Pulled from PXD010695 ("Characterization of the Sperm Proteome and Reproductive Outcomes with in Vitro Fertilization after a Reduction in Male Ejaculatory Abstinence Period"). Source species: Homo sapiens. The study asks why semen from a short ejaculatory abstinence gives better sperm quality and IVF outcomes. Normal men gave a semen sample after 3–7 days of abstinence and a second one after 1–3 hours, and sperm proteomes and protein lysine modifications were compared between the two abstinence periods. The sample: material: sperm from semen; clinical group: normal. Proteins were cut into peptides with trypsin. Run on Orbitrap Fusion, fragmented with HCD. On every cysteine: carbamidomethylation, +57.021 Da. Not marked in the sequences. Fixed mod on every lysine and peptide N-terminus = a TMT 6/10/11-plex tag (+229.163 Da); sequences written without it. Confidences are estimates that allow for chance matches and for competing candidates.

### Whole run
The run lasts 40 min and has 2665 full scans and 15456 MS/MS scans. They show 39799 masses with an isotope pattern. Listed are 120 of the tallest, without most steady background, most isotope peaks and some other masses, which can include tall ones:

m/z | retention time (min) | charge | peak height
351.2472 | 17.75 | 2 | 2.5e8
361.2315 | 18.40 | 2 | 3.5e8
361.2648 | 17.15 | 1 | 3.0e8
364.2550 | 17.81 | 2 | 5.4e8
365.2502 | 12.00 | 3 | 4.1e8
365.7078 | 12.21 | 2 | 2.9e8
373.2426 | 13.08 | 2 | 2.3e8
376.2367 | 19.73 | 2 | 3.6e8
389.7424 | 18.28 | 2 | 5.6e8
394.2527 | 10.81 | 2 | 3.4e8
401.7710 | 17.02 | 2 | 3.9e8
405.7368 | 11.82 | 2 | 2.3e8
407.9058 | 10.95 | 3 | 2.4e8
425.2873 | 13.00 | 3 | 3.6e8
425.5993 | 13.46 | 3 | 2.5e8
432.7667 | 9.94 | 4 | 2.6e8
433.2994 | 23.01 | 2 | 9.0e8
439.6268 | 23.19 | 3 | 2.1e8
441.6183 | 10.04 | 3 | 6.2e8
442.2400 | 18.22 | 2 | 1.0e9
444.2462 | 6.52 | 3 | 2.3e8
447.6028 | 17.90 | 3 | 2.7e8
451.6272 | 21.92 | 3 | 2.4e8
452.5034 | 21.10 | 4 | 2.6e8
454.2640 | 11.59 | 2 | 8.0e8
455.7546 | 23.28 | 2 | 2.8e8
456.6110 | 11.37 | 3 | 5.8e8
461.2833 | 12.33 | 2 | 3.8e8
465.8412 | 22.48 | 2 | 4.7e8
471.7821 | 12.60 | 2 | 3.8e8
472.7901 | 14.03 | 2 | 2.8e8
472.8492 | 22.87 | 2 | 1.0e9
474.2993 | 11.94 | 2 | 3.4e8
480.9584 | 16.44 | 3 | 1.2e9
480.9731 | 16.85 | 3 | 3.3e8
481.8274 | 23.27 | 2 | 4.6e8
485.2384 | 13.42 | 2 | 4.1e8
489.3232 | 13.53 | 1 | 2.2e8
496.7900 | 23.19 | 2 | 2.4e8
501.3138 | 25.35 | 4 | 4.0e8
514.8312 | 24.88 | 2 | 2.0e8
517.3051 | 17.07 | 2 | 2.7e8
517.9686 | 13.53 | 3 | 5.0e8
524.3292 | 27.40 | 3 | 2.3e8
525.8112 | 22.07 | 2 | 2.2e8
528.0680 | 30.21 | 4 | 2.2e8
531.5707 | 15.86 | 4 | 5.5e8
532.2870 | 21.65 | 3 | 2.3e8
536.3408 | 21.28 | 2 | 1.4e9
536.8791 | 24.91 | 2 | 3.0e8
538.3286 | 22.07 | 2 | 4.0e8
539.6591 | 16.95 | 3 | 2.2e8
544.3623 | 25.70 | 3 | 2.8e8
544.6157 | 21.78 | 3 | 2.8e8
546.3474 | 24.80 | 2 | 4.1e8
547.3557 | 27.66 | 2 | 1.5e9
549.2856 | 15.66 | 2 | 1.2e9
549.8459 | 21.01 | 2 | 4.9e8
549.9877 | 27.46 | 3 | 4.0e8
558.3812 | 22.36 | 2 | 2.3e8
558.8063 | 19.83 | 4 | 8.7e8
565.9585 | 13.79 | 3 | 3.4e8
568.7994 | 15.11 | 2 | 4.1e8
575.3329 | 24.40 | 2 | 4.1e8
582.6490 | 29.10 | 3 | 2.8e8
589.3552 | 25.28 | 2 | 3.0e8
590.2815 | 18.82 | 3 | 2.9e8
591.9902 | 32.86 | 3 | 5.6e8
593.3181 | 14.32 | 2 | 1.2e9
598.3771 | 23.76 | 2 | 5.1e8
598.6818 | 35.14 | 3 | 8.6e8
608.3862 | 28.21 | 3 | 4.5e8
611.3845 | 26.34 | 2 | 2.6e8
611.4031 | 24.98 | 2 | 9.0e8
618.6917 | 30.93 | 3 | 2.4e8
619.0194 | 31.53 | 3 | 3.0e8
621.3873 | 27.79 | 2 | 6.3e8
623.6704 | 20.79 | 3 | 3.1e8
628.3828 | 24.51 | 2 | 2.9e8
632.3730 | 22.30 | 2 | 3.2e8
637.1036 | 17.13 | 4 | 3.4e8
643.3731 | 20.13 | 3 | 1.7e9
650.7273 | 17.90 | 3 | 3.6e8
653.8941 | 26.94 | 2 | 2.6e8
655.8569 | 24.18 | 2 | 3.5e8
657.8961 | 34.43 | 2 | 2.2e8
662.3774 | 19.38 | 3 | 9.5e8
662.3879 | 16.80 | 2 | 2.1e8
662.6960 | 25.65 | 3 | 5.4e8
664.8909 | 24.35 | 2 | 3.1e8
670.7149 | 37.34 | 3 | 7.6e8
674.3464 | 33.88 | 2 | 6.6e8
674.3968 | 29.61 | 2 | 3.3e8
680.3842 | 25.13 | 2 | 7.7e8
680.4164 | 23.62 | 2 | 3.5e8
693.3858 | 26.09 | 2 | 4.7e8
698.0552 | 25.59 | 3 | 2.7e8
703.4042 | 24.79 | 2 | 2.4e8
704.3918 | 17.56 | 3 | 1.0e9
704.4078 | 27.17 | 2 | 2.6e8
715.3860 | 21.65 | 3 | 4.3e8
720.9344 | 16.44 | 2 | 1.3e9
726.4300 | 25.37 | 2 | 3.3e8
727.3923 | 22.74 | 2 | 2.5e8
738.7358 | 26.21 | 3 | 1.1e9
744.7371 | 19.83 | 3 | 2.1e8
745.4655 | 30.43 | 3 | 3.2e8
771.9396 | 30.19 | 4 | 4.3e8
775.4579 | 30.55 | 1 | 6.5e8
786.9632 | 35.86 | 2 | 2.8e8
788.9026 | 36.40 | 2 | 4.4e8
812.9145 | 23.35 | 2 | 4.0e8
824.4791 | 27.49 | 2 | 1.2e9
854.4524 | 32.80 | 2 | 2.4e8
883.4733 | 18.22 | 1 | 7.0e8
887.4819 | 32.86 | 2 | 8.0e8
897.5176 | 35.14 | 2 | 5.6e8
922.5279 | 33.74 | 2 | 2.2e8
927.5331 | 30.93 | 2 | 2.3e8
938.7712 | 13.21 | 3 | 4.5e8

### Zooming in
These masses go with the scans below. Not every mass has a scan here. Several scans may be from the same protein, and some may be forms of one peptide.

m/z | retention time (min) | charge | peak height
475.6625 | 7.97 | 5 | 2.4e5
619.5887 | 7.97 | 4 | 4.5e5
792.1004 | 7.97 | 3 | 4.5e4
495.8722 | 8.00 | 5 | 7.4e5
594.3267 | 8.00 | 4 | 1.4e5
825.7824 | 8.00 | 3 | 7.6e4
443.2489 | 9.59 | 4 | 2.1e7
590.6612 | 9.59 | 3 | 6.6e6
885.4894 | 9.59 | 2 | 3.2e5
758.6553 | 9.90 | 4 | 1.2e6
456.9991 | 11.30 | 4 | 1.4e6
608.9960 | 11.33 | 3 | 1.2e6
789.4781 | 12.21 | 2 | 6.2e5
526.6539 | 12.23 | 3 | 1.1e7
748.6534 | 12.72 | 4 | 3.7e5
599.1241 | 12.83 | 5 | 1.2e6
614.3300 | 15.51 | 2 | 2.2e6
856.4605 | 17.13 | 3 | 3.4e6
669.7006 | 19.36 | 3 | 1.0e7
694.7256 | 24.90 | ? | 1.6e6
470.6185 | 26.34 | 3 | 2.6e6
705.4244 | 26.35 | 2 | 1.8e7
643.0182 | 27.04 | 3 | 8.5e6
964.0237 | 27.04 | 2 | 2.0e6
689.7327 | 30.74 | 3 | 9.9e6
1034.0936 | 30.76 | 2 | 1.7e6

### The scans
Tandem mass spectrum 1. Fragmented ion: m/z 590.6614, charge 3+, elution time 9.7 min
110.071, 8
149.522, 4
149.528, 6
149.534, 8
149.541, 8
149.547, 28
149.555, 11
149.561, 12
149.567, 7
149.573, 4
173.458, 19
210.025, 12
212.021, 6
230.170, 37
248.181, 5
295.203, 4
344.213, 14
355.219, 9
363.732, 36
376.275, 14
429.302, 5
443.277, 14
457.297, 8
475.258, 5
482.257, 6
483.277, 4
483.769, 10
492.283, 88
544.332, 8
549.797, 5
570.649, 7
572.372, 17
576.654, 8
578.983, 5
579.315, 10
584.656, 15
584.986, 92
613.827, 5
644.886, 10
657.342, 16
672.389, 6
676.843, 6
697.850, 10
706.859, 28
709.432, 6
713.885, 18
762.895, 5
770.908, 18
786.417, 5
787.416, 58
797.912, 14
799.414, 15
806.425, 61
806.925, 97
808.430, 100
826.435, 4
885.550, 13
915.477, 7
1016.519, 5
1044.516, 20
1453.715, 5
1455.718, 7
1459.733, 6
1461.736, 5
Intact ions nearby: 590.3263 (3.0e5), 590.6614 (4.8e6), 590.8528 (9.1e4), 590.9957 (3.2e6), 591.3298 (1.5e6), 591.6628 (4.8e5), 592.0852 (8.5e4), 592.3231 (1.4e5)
Annotated peaks: 376.275 y1 +K, 295.203 y3^2 +GR, 363.732 y4^2 +H, 492.283 y6^2 +QE, 549.797 y7^2 +D, 613.827 y8^2 +Q, 657.342 y9^2 +S, 713.885 y10^2 +L, 344.213 b1 +N, 457.297 b2 +L, 544.332 b3 +S, 672.389 b4 +Q, 787.416 b5 +D, 915.477 b6 +Q, 1044.516 b7 +E, 697.850 b10^2 +HGR, 572.372 y3-NH3, 709.432 y4-NH3, 355.219 y4-NH3^2, 483.277 y6-H2O^2, 483.769 y6-NH3^2, 429.302 a2, 1016.519 a7, 584.656 prec-H2O^3, 584.986 prec-NH3^3, 110.071 immonium H, 230.170 intact tag
Putative peptide: NLSQDQEHGRK
Est. probability: 0.99
Also possible: nothing close
Source protein: Semenogelin-2 (SEMG2, Q02383)

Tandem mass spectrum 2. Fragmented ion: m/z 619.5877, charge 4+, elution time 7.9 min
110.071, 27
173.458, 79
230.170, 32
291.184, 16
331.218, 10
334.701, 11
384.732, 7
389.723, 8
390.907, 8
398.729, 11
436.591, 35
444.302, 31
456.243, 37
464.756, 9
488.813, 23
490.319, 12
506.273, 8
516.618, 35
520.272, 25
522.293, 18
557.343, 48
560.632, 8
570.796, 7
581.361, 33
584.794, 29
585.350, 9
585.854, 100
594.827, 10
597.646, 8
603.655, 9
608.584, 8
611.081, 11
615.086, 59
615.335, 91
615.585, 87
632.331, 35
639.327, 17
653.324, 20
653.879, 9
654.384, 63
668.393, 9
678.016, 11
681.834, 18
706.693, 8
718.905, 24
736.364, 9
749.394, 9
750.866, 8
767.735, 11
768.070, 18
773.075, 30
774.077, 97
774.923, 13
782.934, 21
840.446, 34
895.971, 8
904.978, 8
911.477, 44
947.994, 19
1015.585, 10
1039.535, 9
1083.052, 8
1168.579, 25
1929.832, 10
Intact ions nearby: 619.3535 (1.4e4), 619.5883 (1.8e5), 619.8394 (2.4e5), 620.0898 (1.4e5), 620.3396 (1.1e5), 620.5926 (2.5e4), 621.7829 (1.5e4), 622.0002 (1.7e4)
Annotated peaks: 490.319 y2 +NK, 488.813 y4^2 +KE, 557.343 y5^2 +H, 585.854 y6^2 +G, 390.907 y6^3, 654.384 y7^2 +H, 436.591 y7^3, 718.905 y8^2 +E, 782.934 y9^2 +Q, 522.293 y9^3, 840.446 y10^2 +D, 560.632 y10^3, 947.994 y12^2 +SQ, 632.331 y12^3, 678.016 y13^3 +H, 331.218 b1 +T, 444.302 b2 +I, 581.361 b3 +H, 291.184 b3^2, 668.393 b4 +S, 334.701 b4^2, 398.729 b5^2 +Q, 911.477 b6 +D, 456.243 b6^2, 1039.535 b7 +Q, 520.272 b7^2, 1168.579 b8 +E, 584.794 b8^2, 653.324 b9^2 +H, 681.834 b10^2 +G, 895.971 y11-NH3^2, 389.723 b5-H2O^2, 615.086 prec-H2O^4, 615.335 prec-NH3^4, 110.071 immonium H, 230.170 intact tag, 615.585 prec-NH3^4 M+1
Putative peptide: TIHSQDQEHGHKENK
Est. probability: 0.99
Also possible: nothing close
Source protein: Semenogelin-2 (SEMG2, Q02383)

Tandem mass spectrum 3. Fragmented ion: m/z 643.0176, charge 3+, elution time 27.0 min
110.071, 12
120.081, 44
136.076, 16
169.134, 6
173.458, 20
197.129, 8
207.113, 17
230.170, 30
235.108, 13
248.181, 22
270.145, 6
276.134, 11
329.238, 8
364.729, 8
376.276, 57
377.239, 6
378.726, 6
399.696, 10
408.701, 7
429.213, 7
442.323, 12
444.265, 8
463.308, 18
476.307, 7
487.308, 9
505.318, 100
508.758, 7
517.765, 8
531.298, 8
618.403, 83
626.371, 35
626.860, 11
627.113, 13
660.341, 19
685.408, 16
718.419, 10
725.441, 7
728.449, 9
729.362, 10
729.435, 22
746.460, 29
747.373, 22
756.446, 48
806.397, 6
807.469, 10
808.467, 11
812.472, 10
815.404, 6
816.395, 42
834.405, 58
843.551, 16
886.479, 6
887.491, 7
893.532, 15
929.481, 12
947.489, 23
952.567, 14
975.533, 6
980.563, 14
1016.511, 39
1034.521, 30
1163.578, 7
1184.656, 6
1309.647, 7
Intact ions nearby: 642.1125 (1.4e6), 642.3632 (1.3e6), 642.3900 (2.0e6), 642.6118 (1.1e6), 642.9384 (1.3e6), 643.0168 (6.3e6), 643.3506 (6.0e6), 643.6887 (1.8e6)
Annotated peaks: 376.276 y1 +K, 505.318 y2 +E, 618.403 y3 +I, 746.460 y4 +Q, 893.532 y5 +F, 980.563 y6 +S, 444.265 b2 +DV, 531.298 b3 +S, 660.341 b4 +Q[Deamidated], 747.373 b5 +S, 834.405 b6 +S, 947.489 b7 +I, 1034.521 b8 +S, 1309.647 b10 +FQ, 487.308 y2-H2O, 728.449 y4-H2O, 729.435 y4-NH3, 364.729 y4-H2O^2, 729.362 b5-H2O, 816.395 b6-H2O, 929.481 b7-H2O, 1016.511 b8-H2O, 1163.578 b9-H2O, 207.113 int SF-CO, 235.108 int SF, 276.134 int FQ, 120.081 immonium F, 230.170 intact tag
Putative peptide: DVSQ[Deamidated]SSISFQIEK
Est. probability: 0.98
Also possible: nothing close
Source protein: Semenogelin-2 (SEMG2, Q02383)

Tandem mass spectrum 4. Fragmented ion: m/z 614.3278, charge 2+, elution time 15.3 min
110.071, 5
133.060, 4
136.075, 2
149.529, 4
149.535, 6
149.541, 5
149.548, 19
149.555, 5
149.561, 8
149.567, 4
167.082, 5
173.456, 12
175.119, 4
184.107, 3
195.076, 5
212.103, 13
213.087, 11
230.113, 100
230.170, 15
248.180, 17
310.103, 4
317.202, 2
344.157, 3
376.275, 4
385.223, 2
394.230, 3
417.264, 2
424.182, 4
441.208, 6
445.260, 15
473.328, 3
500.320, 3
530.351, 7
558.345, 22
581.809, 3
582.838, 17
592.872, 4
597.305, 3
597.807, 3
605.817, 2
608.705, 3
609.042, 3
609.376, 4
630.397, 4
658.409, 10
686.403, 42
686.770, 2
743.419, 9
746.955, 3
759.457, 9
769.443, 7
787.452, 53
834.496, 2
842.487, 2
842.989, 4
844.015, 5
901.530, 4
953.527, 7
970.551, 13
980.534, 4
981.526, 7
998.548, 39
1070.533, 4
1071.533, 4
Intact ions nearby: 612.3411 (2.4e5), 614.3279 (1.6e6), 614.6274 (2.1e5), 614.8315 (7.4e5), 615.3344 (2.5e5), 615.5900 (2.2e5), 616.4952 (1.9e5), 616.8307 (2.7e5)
Annotated peaks: 133.060 y1 +N, 230.113 y2 +P, 344.157 y3 +N, 441.208 y4 +P, 317.202 b1 +S, 445.260 b2 +Q, 558.345 b3 +I, 686.403 b4 +Q, 787.452 b5 +T, 998.548 b7 +PN, 212.103 y2-H2O, 213.087 y2-NH3, 424.182 y4-NH3, 769.443 b5-H2O, 980.534 b7-H2O, 981.526 b7-NH3, 417.264 a2, 530.351 a3, 658.409 a4, 759.457 a5, 970.551 a7, 605.817 prec-NH3^2, 230.170 intact tag
Putative peptide: SQIQTPNPN
Est. probability: 0.99
Also possible: nothing close
Source protein: Semenogelin-2 (SEMG2, Q02383)

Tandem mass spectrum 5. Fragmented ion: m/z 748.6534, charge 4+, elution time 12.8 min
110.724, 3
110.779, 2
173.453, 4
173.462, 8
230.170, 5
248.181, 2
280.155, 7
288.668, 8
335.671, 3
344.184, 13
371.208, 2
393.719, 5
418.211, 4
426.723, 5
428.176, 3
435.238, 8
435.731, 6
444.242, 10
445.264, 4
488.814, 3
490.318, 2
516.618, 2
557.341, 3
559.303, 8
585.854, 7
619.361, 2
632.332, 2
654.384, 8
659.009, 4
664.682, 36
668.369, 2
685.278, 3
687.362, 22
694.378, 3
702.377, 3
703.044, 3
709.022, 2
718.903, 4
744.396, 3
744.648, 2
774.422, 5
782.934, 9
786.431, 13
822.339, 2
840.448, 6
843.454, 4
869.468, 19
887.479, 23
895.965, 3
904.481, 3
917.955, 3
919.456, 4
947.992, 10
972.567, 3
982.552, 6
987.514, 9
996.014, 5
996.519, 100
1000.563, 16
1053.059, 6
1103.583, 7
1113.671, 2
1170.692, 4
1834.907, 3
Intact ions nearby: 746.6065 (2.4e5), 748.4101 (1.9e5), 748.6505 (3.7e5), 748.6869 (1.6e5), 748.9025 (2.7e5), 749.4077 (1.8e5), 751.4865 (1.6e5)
Annotated peaks: 490.318 y2 +NK, 619.361 y3 +E, 488.814 y4^2 +K, 1113.671 y5 +H, 557.341 y5^2, 1170.692 y6 +G, 585.854 y6^2, 654.384 y7^2 +H, 718.903 y8^2 +E, 782.934 y9^2 +Q, 840.448 y10^2 +D, 904.481 y11^2 +Q, 947.992 y12^2 +S, 632.332 y12^3, 996.519 y13^2 +P, 664.682 y13^3, 1053.059 y14^2 +I, 702.377 y14^3, 1103.583 y15^2 +T, 445.264 b2 +SQ, 559.303 b3 +N, 687.362 b4 +Q, 786.431 b5 +V, 887.479 b6 +T, 1000.563 b7 +I, 774.422 y9-NH3^2, 895.965 y11-NH3^2, 987.514 y13-H2O^2, 869.468 b6-H2O, 982.552 b7-H2O, 972.567 a7, 744.396 prec-NH3^4, 428.176 int PSQD, 685.278 int PSQDQE, 230.170 intact tag, 744.648 prec-NH3^4 M+1
Putative peptide: SQNQVTIPSQDQEHGHKENK
Est. probability: 0.99
Also possible: nothing close
Source protein: Semenogelin-2 (SEMG2, Q02383)

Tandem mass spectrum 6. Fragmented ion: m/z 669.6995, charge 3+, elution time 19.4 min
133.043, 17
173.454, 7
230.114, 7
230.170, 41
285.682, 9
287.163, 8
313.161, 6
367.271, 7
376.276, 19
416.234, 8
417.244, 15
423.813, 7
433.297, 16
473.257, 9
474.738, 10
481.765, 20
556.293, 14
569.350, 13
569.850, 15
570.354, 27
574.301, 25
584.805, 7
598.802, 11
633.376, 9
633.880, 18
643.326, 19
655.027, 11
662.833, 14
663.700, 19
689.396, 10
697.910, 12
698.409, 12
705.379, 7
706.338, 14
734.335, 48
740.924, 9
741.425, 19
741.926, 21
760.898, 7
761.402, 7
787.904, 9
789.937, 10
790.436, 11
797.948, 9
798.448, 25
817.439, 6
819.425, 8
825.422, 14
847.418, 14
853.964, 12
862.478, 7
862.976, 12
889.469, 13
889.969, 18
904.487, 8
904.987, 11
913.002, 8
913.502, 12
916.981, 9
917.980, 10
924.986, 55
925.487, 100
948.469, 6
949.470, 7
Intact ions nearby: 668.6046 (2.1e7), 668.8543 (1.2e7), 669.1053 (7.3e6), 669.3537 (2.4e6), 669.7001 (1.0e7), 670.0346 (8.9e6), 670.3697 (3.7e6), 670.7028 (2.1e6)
Annotated peaks: 376.276 y1 +K, 433.297 y2 +G, 570.354 y3 +H, 285.682 y3^2, 481.765 y6^2 +E[Cation:Na]QI, 760.898 y11^2, 817.439 y12^2 +I, 787.904 b12^2, 473.257 y6-NH3^2, 663.700 prec-H2O^3, 230.170 intact tag, 761.402 y11^2 M+1
Putative peptide: GSISIQTEEQIHGK and a sodium ion in place of a proton (+21.982 Da), position not fixed by the fragments
Est. probability: 0.40
Also possible: nothing close
Source protein: Semenogelin-2 (SEMG2, Q02383), if the peptide is right

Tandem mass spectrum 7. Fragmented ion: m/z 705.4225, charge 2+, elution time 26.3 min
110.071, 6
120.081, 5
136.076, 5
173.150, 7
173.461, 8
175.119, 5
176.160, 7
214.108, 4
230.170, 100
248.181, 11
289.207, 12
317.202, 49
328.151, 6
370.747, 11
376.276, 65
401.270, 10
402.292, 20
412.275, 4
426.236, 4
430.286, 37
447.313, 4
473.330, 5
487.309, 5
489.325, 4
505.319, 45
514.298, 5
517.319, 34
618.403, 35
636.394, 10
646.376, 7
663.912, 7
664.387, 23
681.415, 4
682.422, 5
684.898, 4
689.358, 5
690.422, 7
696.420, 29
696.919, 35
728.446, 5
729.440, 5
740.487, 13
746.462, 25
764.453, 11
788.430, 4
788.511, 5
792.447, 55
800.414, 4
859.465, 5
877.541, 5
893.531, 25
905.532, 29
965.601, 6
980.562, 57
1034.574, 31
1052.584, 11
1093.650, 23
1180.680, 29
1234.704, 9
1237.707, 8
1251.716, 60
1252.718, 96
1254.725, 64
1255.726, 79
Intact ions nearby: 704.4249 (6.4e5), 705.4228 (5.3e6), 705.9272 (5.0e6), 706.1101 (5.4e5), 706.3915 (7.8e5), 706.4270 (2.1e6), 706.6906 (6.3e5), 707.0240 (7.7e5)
Against scan 3, the neutral mass is about 517.20 Da lighter. Recurring here: that scan's y1, y2, y3, y4, y5 and y6. Moved by the same mass: scan 3's b6 to 317.202 (b1 here), b7 to 430.286 (b2 here), b8 to 517.319 (b3 here), b10 to 792.447 (b5 here).
Annotated peaks: 376.276 y1 +K, 505.319 y2 +E, 618.403 y3 +I, 746.462 y4 +Q, 893.531 y5 +F, 980.562 y6 +S, 1093.650 y7 +I, 317.202 b1 +S, 430.286 b2 +I, 517.319 b3 +S, 664.387 b4 +F, 792.447 b5 +Q, 905.532 b6 +I, 1034.574 b7 +E, 487.309 y2-H2O, 728.446 y4-H2O, 729.440 y4-NH3, 412.275 b2-H2O, 646.376 b4-H2O, 289.207 a1, 402.292 a2, 489.325 a3, 636.394 a4, 764.453 a5, 877.541 a6, 696.420 prec-H2O^2, 120.081 immonium F, 230.170 intact tag, 696.919 prec-H2O^2 M+1
Putative peptide: SISFQIEK
Est. probability: 0.99
Also possible: nothing close
Source protein: Semenogelin-2 (SEMG2, Q02383)

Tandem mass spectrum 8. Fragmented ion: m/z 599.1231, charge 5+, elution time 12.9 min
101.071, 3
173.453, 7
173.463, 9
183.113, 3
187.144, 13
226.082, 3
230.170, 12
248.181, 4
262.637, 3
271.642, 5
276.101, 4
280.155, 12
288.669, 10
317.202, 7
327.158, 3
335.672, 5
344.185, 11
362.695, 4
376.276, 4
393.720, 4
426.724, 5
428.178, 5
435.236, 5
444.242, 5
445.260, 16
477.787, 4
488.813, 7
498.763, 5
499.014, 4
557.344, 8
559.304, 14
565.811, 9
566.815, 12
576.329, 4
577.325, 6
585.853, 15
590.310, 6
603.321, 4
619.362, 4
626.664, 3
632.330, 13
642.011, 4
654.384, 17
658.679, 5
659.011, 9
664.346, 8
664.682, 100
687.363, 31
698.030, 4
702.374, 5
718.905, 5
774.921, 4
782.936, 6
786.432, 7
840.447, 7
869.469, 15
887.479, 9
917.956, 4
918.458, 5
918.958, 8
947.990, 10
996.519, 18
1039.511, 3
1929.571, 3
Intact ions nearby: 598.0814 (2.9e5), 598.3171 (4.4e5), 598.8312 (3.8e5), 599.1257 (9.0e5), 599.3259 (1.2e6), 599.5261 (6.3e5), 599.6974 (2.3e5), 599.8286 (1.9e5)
Same neutral mass as scan 5, at another charge and at about the same time. The peaks in common include scan 5's y8^2, y9^2, y10^2, y12^2, y12^3, y13^2, y13^3 and y14^3.
Annotated peaks: 376.276 y1 +K, 619.362 y3 +EN, 488.813 y4^2 +K, 557.344 y5^2 +H, 585.853 y6^2 +G, 654.384 y7^2 +H, 718.905 y8^2 +E, 782.936 y9^2 +Q, 840.447 y10^2 +D, 603.321 y11^3 +Q, 947.990 y12^2 +S, 632.330 y12^3, 996.519 y13^2 +P, 664.682 y13^3, 702.374 y14^3 +I, 317.202 b1 +S, 445.260 b2 +Q, 559.304 b3 +N, 687.363 b4 +Q, 786.432 b5 +V, 887.479 b6 +T, 869.469 b6-H2O, 428.178 int PSQD, 101.071 immonium Q, 230.170 intact tag
Putative peptide: SQNQVTIPSQDQEHGHKENK
Est. probability: 0.99
Also possible: nothing close
Source protein: Semenogelin-2 (SEMG2, Q02383)

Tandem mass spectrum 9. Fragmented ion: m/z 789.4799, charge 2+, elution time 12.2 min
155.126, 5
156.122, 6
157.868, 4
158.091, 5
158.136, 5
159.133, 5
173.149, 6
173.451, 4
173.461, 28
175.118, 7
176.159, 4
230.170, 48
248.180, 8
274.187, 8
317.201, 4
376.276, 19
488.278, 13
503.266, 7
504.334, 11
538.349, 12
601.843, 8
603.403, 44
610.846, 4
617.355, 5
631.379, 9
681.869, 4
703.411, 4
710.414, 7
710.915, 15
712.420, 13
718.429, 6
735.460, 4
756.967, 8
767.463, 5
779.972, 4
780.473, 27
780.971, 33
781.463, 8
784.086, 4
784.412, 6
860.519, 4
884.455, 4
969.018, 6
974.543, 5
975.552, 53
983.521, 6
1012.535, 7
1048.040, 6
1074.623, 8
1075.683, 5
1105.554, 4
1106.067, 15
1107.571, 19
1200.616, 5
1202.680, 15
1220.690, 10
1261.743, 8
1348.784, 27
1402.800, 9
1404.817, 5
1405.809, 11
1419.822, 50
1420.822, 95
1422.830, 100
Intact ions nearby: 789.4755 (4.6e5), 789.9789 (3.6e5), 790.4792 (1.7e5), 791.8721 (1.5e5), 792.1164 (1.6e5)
Annotated peaks: 376.276 y1 +K, 504.334 y2 +Q, 603.403 y3 +V, 718.429 y4 +D, 1075.683 y5 +K, 538.349 y5^2, 1261.743 y7 +GE, 631.379 y7^2, 317.201 b1 +S, 503.266 b3 +GE, 860.519 b4 +K, 975.552 b5 +D, 488.278 b5^2, 1074.623 b6 +V, 1202.680 b7 +Q, 601.843 b7^2, 780.473 prec-H2O^2, 780.971 prec-NH3^2, 230.170 intact tag
Putative peptide: SGEKDVQK
Est. probability: 0.99
Also possible: nothing close
Source protein: Semenogelin-2 (SEMG2, Q02383)

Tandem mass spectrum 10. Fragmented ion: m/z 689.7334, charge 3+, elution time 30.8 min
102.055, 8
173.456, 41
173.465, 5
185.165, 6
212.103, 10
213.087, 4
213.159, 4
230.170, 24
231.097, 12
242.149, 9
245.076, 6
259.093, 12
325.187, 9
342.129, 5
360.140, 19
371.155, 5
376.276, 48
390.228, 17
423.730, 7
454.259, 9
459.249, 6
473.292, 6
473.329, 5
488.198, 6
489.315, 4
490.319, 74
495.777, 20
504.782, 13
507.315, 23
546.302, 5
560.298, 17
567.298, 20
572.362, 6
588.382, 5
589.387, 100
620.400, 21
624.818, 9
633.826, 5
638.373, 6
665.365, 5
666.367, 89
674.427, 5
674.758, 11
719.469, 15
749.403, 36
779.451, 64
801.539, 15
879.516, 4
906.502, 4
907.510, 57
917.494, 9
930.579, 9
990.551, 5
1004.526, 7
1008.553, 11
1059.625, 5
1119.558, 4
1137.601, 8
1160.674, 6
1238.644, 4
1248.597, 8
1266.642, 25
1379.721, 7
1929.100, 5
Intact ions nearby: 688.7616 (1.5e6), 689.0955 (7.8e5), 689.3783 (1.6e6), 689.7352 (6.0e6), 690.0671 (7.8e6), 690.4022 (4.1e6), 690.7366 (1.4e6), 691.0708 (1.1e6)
Annotated peaks: 376.276 y1 +K, 490.319 y2 +N, 589.387 y3 +V, 801.539 y5 +LV, 930.579 y6 +E, 1059.625 y7 +E, 1160.674 y8 +T, 567.298 b3 +SSY, 666.367 b4 +V, 779.451 b5 +L, 907.510 b6 +Q, 1008.553 b7 +T, 1137.601 b8 +E, 1266.642 b9 +E, 1379.721 b10 +L, 473.292 y2-NH3, 572.362 y3-NH3, 990.551 b7-H2O, 638.373 a4, 879.516 a6, 1238.644 a9, 185.165 int VL-CO, 213.087 int TE-H2O, 213.159 int VL, 231.097 int TE, 242.149 int LQ, 259.093 int EE, 342.129 int TEE-H2O, 360.140 int TEE, 488.198 int QTEE, 102.055 immonium E, 230.170 intact tag
Putative peptide: SSYVLQTEELVVNK
Est. probability: 0.99
Also possible: nothing close
Source protein: Semenogelin-2 (SEMG2, Q02383)

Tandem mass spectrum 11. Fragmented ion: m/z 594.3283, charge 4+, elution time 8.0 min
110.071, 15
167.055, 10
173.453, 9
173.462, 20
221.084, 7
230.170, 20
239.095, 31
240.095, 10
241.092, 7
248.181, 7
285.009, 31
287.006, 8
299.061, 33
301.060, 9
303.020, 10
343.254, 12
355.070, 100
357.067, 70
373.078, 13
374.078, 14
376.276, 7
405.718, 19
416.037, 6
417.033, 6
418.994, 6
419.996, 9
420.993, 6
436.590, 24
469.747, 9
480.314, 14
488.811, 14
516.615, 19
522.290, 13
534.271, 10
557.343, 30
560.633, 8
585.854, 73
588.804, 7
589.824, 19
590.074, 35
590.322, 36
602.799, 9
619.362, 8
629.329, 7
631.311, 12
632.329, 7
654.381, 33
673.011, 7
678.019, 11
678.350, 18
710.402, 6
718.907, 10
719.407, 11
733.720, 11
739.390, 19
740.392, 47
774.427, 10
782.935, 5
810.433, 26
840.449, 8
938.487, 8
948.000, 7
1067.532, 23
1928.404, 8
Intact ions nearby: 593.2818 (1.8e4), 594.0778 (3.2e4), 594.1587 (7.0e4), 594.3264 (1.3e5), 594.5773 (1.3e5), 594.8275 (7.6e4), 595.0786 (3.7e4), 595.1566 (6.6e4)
Against scan 2, the neutral mass is about 101.04 Da lighter. Shared peaks include scan 2's y8^2, y9^2, y9^3, y10^2, y10^3, y12^2, y12^3 and y13^3. Moved by the same mass, divided by the ion's charge: scan 2's b3 to 480.314 (b2 here), b6 to 810.433 (b5 here), b6^2 to 405.718 (b5^2 here), b7 to 938.487 (b6 here), b7^2 to 469.747 (b6^2 here).
Annotated peaks: 376.276 y1 +K, 619.362 y3 +EN, 488.811 y4^2 +K, 557.343 y5^2 +H, 585.854 y6^2 +G, 654.381 y7^2 +H, 436.590 y7^3, 718.907 y8^2 +E, 782.935 y9^2 +Q, 522.290 y9^3, 840.449 y10^2 +D, 560.633 y10^3, 948.000 y12^2 +SQ, 632.329 y12^3, 678.019 y13^3 +H, 343.254 b1 +I, 480.314 b2 +H, 810.433 b5 +SQD, 405.718 b5^2, 938.487 b6 +Q, 469.747 b6^2, 1067.532 b7 +E, 534.271 b7^2, 602.799 b8^2 +H, 631.311 b9^2 +G, 774.427 y9-NH3^2, 589.824 prec-H2O^4, 590.074 prec-NH3^4, 110.071 immonium H, 230.170 intact tag, 590.322 prec-NH3^4 M+1, 678.350 y13^3 M+1, 719.407 y8^2 M+1
Putative peptide: IHSQDQEHGHKENK
Est. probability: 0.99
Also possible: nothing close
Source protein: Semenogelin-2 (SEMG2, Q02383)

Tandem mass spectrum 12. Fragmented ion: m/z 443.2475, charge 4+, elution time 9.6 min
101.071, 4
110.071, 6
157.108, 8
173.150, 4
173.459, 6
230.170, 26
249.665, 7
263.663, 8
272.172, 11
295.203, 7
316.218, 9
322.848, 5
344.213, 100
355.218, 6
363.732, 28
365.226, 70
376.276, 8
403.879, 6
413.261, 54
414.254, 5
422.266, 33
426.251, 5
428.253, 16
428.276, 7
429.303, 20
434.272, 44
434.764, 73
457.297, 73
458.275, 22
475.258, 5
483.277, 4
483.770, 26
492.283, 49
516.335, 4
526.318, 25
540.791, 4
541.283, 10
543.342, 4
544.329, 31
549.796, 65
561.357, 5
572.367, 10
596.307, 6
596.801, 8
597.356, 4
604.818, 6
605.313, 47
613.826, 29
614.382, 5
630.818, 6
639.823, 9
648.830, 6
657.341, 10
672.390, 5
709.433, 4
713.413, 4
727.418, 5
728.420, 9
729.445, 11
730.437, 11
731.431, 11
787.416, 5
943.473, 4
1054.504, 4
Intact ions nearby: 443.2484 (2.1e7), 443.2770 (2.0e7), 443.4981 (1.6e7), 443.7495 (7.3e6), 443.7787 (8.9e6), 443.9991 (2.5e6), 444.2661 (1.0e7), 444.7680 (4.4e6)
The same neutral mass as scan 1, at another charge and at about the same time. Recurring here: that scan's b5, y1, y3^2, y4^2, y6^2, y7^2, y8^2 and y9^2.
Annotated peaks: 376.276 y1 +K, 295.203 y3^2 +GR, 363.732 y4^2 +H, 428.253 y5^2 +E, 492.283 y6^2 +Q, 549.796 y7^2 +D, 613.826 y8^2 +Q, 657.341 y9^2 +S, 344.213 b1 +N, 457.297 b2 +L, 544.329 b3 +S, 672.390 b4 +Q, 787.416 b5 +D, 572.367 y3-NH3, 709.433 y4-NH3, 355.218 y4-NH3^2, 483.277 y6-H2O^2, 483.770 y6-NH3^2, 540.791 y7-H2O^2, 541.283 y7-NH3^2, 604.818 y8-H2O^2, 605.313 y8-NH3^2, 648.830 y9-NH3^2, 526.318 b3-H2O, 316.218 a1, 429.303 a2, 516.335 a3, 101.071 immonium Q, 110.071 immonium H, 230.170 intact tag
Putative peptide: NLSQDQEHGRK
Est. probability: 0.99
Also possible: nothing close
Source protein: Semenogelin-2 (SEMG2, Q02383)

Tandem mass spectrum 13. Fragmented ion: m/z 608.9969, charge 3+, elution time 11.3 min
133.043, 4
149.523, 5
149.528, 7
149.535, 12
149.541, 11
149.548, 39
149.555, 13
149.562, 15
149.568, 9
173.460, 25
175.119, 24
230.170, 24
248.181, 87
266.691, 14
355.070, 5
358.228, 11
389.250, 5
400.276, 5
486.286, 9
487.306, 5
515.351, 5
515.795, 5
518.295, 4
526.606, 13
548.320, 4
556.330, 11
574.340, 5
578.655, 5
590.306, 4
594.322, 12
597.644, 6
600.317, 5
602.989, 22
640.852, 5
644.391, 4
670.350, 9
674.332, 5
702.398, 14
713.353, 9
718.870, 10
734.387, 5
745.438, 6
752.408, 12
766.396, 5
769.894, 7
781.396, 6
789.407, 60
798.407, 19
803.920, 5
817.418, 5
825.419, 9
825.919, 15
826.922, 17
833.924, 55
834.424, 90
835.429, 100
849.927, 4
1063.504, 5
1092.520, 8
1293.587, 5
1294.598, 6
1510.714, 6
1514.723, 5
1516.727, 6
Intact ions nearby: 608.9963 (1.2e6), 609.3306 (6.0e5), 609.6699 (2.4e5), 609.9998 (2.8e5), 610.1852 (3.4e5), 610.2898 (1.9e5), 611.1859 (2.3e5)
Annotated peaks: 175.119 y1 +R, 266.691 y2^2 +K, 713.353 y10^2, 769.894 y11^2 +L, 400.276 b2 +GL, 487.306 b3 +S, 574.340 b4 +S, 702.398 b5 +Q, 1063.504 b8 +CSN, 1293.587 b10 +TE, 515.351 y2-NH3, 644.391 y3-NH3, 745.438 y4-NH3, 556.330 b4-H2O, 817.418 b11-NH3^2, 602.989 prec-H2O^3, 133.043 immonium C(cam), 230.170 intact tag, 1294.598 b10 M+1
Putative peptide: GLSSQCSNTEKR
Est. probability: 0.90
Also possible: nothing close
Source protein: Semenogelin-2 (SEMG2, Q02383)

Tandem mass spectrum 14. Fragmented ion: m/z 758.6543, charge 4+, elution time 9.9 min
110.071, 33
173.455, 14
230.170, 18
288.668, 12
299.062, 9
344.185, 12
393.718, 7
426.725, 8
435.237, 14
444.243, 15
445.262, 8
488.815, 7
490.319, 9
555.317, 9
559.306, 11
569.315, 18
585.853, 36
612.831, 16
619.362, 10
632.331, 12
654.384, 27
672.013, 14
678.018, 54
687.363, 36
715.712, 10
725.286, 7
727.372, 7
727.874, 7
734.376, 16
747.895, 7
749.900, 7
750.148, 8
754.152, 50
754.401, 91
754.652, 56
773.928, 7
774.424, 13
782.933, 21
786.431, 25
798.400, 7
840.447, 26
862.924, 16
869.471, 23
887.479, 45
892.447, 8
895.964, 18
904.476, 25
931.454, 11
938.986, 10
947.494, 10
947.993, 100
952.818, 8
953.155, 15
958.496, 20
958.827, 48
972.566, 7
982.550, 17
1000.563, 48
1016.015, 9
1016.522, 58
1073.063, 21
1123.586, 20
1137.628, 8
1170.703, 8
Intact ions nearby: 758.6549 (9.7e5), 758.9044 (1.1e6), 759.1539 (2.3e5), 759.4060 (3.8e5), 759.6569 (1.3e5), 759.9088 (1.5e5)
Compared with scan 2, this peptide measures about 556.27 Da heavier. The peaks in common include scan 2's y4^2, y6^2, y7^2, y9^2, y10^2, y12^2, y12^3 and y13^3. Moved by the same mass, divided by the ion's charge: scan 2's b1 to 887.479 (b6 here), b2 to 1000.563 (b7 here), b3 to 1137.628 (b8 here), b3^2 to 569.315 (b8^2 here), b4^2 to 612.831 (b9^2 here).
Annotated peaks: 490.319 y2 +NK, 619.362 y3 +E, 488.815 y4^2 +K, 1170.703 y6 +GH, 585.853 y6^2, 654.384 y7^2 +H, 782.933 y9^2 +QE, 840.447 y10^2 +D, 904.476 y11^2 +Q, 947.993 y12^2 +S, 632.331 y12^3, 1016.522 y13^2 +H, 678.018 y13^3, 1073.063 y14^2 +I, 715.712 y14^3, 1123.586 y15^2 +T, 445.262 b2 +SQ, 559.306 b3 +N, 687.363 b4 +Q, 786.431 b5 +V, 887.479 b6 +T, 1000.563 b7 +I, 1137.628 b8 +H, 569.315 b8^2, 612.831 b9^2 +S, 734.376 b11^2 +QD, 798.400 b12^2 +Q, 862.924 b13^2 +E, 931.454 b14^2 +H, 773.928 y9-H2O^2, 774.424 y9-NH3^2, 895.964 y11-NH3^2, 938.986 y12-H2O^2, 869.471 b6-H2O, 982.550 b7-H2O, 972.566 a7, 754.152 prec-H2O^4, 754.401 prec-NH3^4, 110.071 immonium H, 230.170 intact tag, 754.652 prec-NH3^4 M+1
Putative peptide: SQNQVTIHSQDQEHGHKENK
Est. probability: 0.99
Also possible: nothing close
Source protein: Semenogelin-2 (SEMG2, Q02383)

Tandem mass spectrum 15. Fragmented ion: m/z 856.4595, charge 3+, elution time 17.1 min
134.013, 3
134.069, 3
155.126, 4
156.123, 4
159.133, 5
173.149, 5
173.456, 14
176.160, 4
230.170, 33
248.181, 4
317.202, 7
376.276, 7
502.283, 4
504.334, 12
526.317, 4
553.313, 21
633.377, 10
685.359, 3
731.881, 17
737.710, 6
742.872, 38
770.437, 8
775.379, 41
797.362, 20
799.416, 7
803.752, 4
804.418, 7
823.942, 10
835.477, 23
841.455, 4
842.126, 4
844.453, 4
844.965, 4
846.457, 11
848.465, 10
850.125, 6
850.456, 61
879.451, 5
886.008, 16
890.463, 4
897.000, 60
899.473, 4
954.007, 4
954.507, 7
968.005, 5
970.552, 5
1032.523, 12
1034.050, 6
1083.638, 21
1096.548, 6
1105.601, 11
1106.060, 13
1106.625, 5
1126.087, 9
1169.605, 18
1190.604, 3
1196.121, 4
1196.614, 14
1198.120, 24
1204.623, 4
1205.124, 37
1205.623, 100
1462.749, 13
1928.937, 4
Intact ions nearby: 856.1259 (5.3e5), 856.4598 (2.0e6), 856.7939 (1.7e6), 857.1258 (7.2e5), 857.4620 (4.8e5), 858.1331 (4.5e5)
Annotated peaks: none made
Putative peptide: no reliable match

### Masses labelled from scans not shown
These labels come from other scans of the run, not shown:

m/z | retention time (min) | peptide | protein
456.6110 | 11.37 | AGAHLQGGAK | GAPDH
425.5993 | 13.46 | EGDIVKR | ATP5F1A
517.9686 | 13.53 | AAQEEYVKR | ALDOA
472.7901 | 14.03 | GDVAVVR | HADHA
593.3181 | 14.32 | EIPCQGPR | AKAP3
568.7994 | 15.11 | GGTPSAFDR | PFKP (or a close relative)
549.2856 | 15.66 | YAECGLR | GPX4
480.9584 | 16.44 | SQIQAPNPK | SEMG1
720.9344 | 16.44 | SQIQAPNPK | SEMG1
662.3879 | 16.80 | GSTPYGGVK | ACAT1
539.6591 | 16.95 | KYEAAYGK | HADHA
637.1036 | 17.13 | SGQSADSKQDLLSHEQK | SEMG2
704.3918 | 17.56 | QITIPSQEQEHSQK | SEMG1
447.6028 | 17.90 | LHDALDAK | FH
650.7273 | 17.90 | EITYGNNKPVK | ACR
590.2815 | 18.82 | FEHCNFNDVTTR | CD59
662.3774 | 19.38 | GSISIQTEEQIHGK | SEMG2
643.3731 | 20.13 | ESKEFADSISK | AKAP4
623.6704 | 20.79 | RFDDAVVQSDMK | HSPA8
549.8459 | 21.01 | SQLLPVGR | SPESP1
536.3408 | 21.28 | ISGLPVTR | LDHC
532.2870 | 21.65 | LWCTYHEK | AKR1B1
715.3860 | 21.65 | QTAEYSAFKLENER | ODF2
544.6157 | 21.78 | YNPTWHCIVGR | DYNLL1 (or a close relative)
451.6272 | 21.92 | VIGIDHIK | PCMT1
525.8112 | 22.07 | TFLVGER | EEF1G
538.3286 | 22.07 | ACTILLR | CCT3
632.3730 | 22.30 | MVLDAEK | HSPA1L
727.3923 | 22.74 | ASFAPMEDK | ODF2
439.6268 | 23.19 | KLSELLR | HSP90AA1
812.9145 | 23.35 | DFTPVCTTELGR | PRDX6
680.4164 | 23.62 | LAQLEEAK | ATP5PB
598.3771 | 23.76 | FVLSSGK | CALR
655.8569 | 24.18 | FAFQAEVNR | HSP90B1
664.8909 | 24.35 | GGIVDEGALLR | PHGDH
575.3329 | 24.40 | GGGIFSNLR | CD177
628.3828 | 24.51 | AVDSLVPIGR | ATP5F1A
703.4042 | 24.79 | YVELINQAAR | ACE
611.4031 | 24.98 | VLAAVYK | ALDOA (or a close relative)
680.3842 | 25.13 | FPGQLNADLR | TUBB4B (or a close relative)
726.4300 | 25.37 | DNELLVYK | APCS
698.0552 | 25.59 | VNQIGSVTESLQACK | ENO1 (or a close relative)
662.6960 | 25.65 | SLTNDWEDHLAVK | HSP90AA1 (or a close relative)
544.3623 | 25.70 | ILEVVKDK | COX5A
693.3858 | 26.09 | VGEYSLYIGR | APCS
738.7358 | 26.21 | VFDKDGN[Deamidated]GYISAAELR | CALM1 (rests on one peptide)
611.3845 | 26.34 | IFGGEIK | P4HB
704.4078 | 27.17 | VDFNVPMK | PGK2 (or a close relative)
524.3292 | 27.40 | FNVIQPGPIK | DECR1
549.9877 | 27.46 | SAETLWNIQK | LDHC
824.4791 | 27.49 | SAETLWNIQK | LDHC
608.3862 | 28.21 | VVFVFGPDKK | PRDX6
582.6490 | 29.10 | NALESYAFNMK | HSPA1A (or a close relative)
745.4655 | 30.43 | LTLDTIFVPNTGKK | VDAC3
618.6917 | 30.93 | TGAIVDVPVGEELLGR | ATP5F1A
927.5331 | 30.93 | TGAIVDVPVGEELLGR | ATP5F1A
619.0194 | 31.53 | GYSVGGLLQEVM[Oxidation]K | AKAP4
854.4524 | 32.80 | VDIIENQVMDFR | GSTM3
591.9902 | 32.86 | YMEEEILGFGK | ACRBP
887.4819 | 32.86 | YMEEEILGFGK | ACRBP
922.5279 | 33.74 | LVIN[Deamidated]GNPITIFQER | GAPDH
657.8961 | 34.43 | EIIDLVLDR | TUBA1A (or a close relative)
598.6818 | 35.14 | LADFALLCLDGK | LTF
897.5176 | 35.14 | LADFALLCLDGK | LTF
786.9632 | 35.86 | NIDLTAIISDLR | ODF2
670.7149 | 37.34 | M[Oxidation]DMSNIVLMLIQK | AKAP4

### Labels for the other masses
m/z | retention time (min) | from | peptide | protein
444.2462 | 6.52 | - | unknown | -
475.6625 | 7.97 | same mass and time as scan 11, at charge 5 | IHSQDQEHGHKENK | SEMG2
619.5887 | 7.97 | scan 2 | TIHSQDQEHGHKENK | SEMG2
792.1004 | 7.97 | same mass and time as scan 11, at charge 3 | IHSQDQEHGHKENK | SEMG2
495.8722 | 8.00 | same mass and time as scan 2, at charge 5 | TIHSQDQEHGHKENK | SEMG2
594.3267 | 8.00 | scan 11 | IHSQDQEHGHKENK | SEMG2
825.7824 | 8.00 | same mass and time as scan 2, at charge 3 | TIHSQDQEHGHKENK | SEMG2
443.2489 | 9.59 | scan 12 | NLSQDQEHGRK | SEMG2
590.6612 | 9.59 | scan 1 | NLSQDQEHGRK | SEMG2
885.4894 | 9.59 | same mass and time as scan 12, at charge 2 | NLSQDQEHGRK | SEMG2
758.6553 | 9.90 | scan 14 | SQNQVTIHSQDQEHGHKENK | SEMG2
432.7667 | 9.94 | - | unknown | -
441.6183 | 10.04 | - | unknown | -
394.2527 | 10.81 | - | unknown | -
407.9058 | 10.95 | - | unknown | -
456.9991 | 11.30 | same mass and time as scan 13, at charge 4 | GLSSQCSNTEKR | SEMG2
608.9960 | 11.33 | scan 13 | GLSSQCSNTEKR | SEMG2
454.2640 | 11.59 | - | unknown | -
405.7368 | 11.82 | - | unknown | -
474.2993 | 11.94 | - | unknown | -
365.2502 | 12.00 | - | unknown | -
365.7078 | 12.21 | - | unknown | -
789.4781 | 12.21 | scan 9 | SGEKDVQK | SEMG2
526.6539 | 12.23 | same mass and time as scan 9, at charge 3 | SGEKDVQK | SEMG2
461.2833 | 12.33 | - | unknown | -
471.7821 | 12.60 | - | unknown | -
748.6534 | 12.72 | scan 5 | SQNQVTIPSQDQEHGHKENK | SEMG2
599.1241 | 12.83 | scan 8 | SQNQVTIPSQDQEHGHKENK | SEMG2
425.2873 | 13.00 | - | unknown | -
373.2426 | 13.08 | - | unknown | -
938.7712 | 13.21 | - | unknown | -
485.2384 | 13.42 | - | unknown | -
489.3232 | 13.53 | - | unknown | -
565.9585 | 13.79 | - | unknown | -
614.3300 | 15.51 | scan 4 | SQIQTPNPN | SEMG2
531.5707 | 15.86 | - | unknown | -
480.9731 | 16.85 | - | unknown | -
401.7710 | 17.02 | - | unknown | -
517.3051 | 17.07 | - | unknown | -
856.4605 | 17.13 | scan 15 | unknown | -
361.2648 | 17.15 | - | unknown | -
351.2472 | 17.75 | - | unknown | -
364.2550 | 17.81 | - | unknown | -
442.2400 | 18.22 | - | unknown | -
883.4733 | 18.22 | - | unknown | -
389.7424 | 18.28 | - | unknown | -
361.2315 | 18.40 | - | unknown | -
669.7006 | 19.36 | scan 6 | GSISIQTEEQIHGK, carrying a sodium ion in place of a proton (+21.982 Da) at an undetermined site (only a guess) | SEMG2, if the peptide is right
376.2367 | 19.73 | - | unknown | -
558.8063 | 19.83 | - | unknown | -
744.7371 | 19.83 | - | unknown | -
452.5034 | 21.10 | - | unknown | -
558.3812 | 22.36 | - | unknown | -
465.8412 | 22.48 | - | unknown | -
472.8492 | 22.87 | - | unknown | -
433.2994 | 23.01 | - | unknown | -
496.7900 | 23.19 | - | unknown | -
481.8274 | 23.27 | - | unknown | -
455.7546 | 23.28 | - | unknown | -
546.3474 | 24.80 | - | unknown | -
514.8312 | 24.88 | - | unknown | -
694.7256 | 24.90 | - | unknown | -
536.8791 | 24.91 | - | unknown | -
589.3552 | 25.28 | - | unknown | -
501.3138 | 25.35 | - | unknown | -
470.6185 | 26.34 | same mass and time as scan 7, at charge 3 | SISFQIEK | SEMG2
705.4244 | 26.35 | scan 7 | SISFQIEK | SEMG2
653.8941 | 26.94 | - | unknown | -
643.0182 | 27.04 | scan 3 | DVSQ[Deamidated]SSISFQIEK | SEMG2
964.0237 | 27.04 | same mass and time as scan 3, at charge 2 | DVSQ[Deamidated]SSISFQIEK | SEMG2
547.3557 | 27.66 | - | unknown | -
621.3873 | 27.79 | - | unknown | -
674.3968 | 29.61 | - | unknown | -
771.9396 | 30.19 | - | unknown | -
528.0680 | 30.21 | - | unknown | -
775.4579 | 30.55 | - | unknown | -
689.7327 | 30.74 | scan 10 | SSYVLQTEELVVNK | SEMG2
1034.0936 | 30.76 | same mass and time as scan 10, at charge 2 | SSYVLQTEELVVNK | SEMG2
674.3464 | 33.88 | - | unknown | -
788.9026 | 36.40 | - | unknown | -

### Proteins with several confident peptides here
- Scans 1, 2, 3, 4, 5, 7, 8, 9, 10, 11, 12, 13 and 14: 11 peptides of Semenogelin-2 (SEMG2, Q02383). These scans cover residues 154-165, 192-205, 272-282, 326-345, 420-427, 446-465, 488-500 and 506-514 of its 582 residues. Scan 6 may belong here too.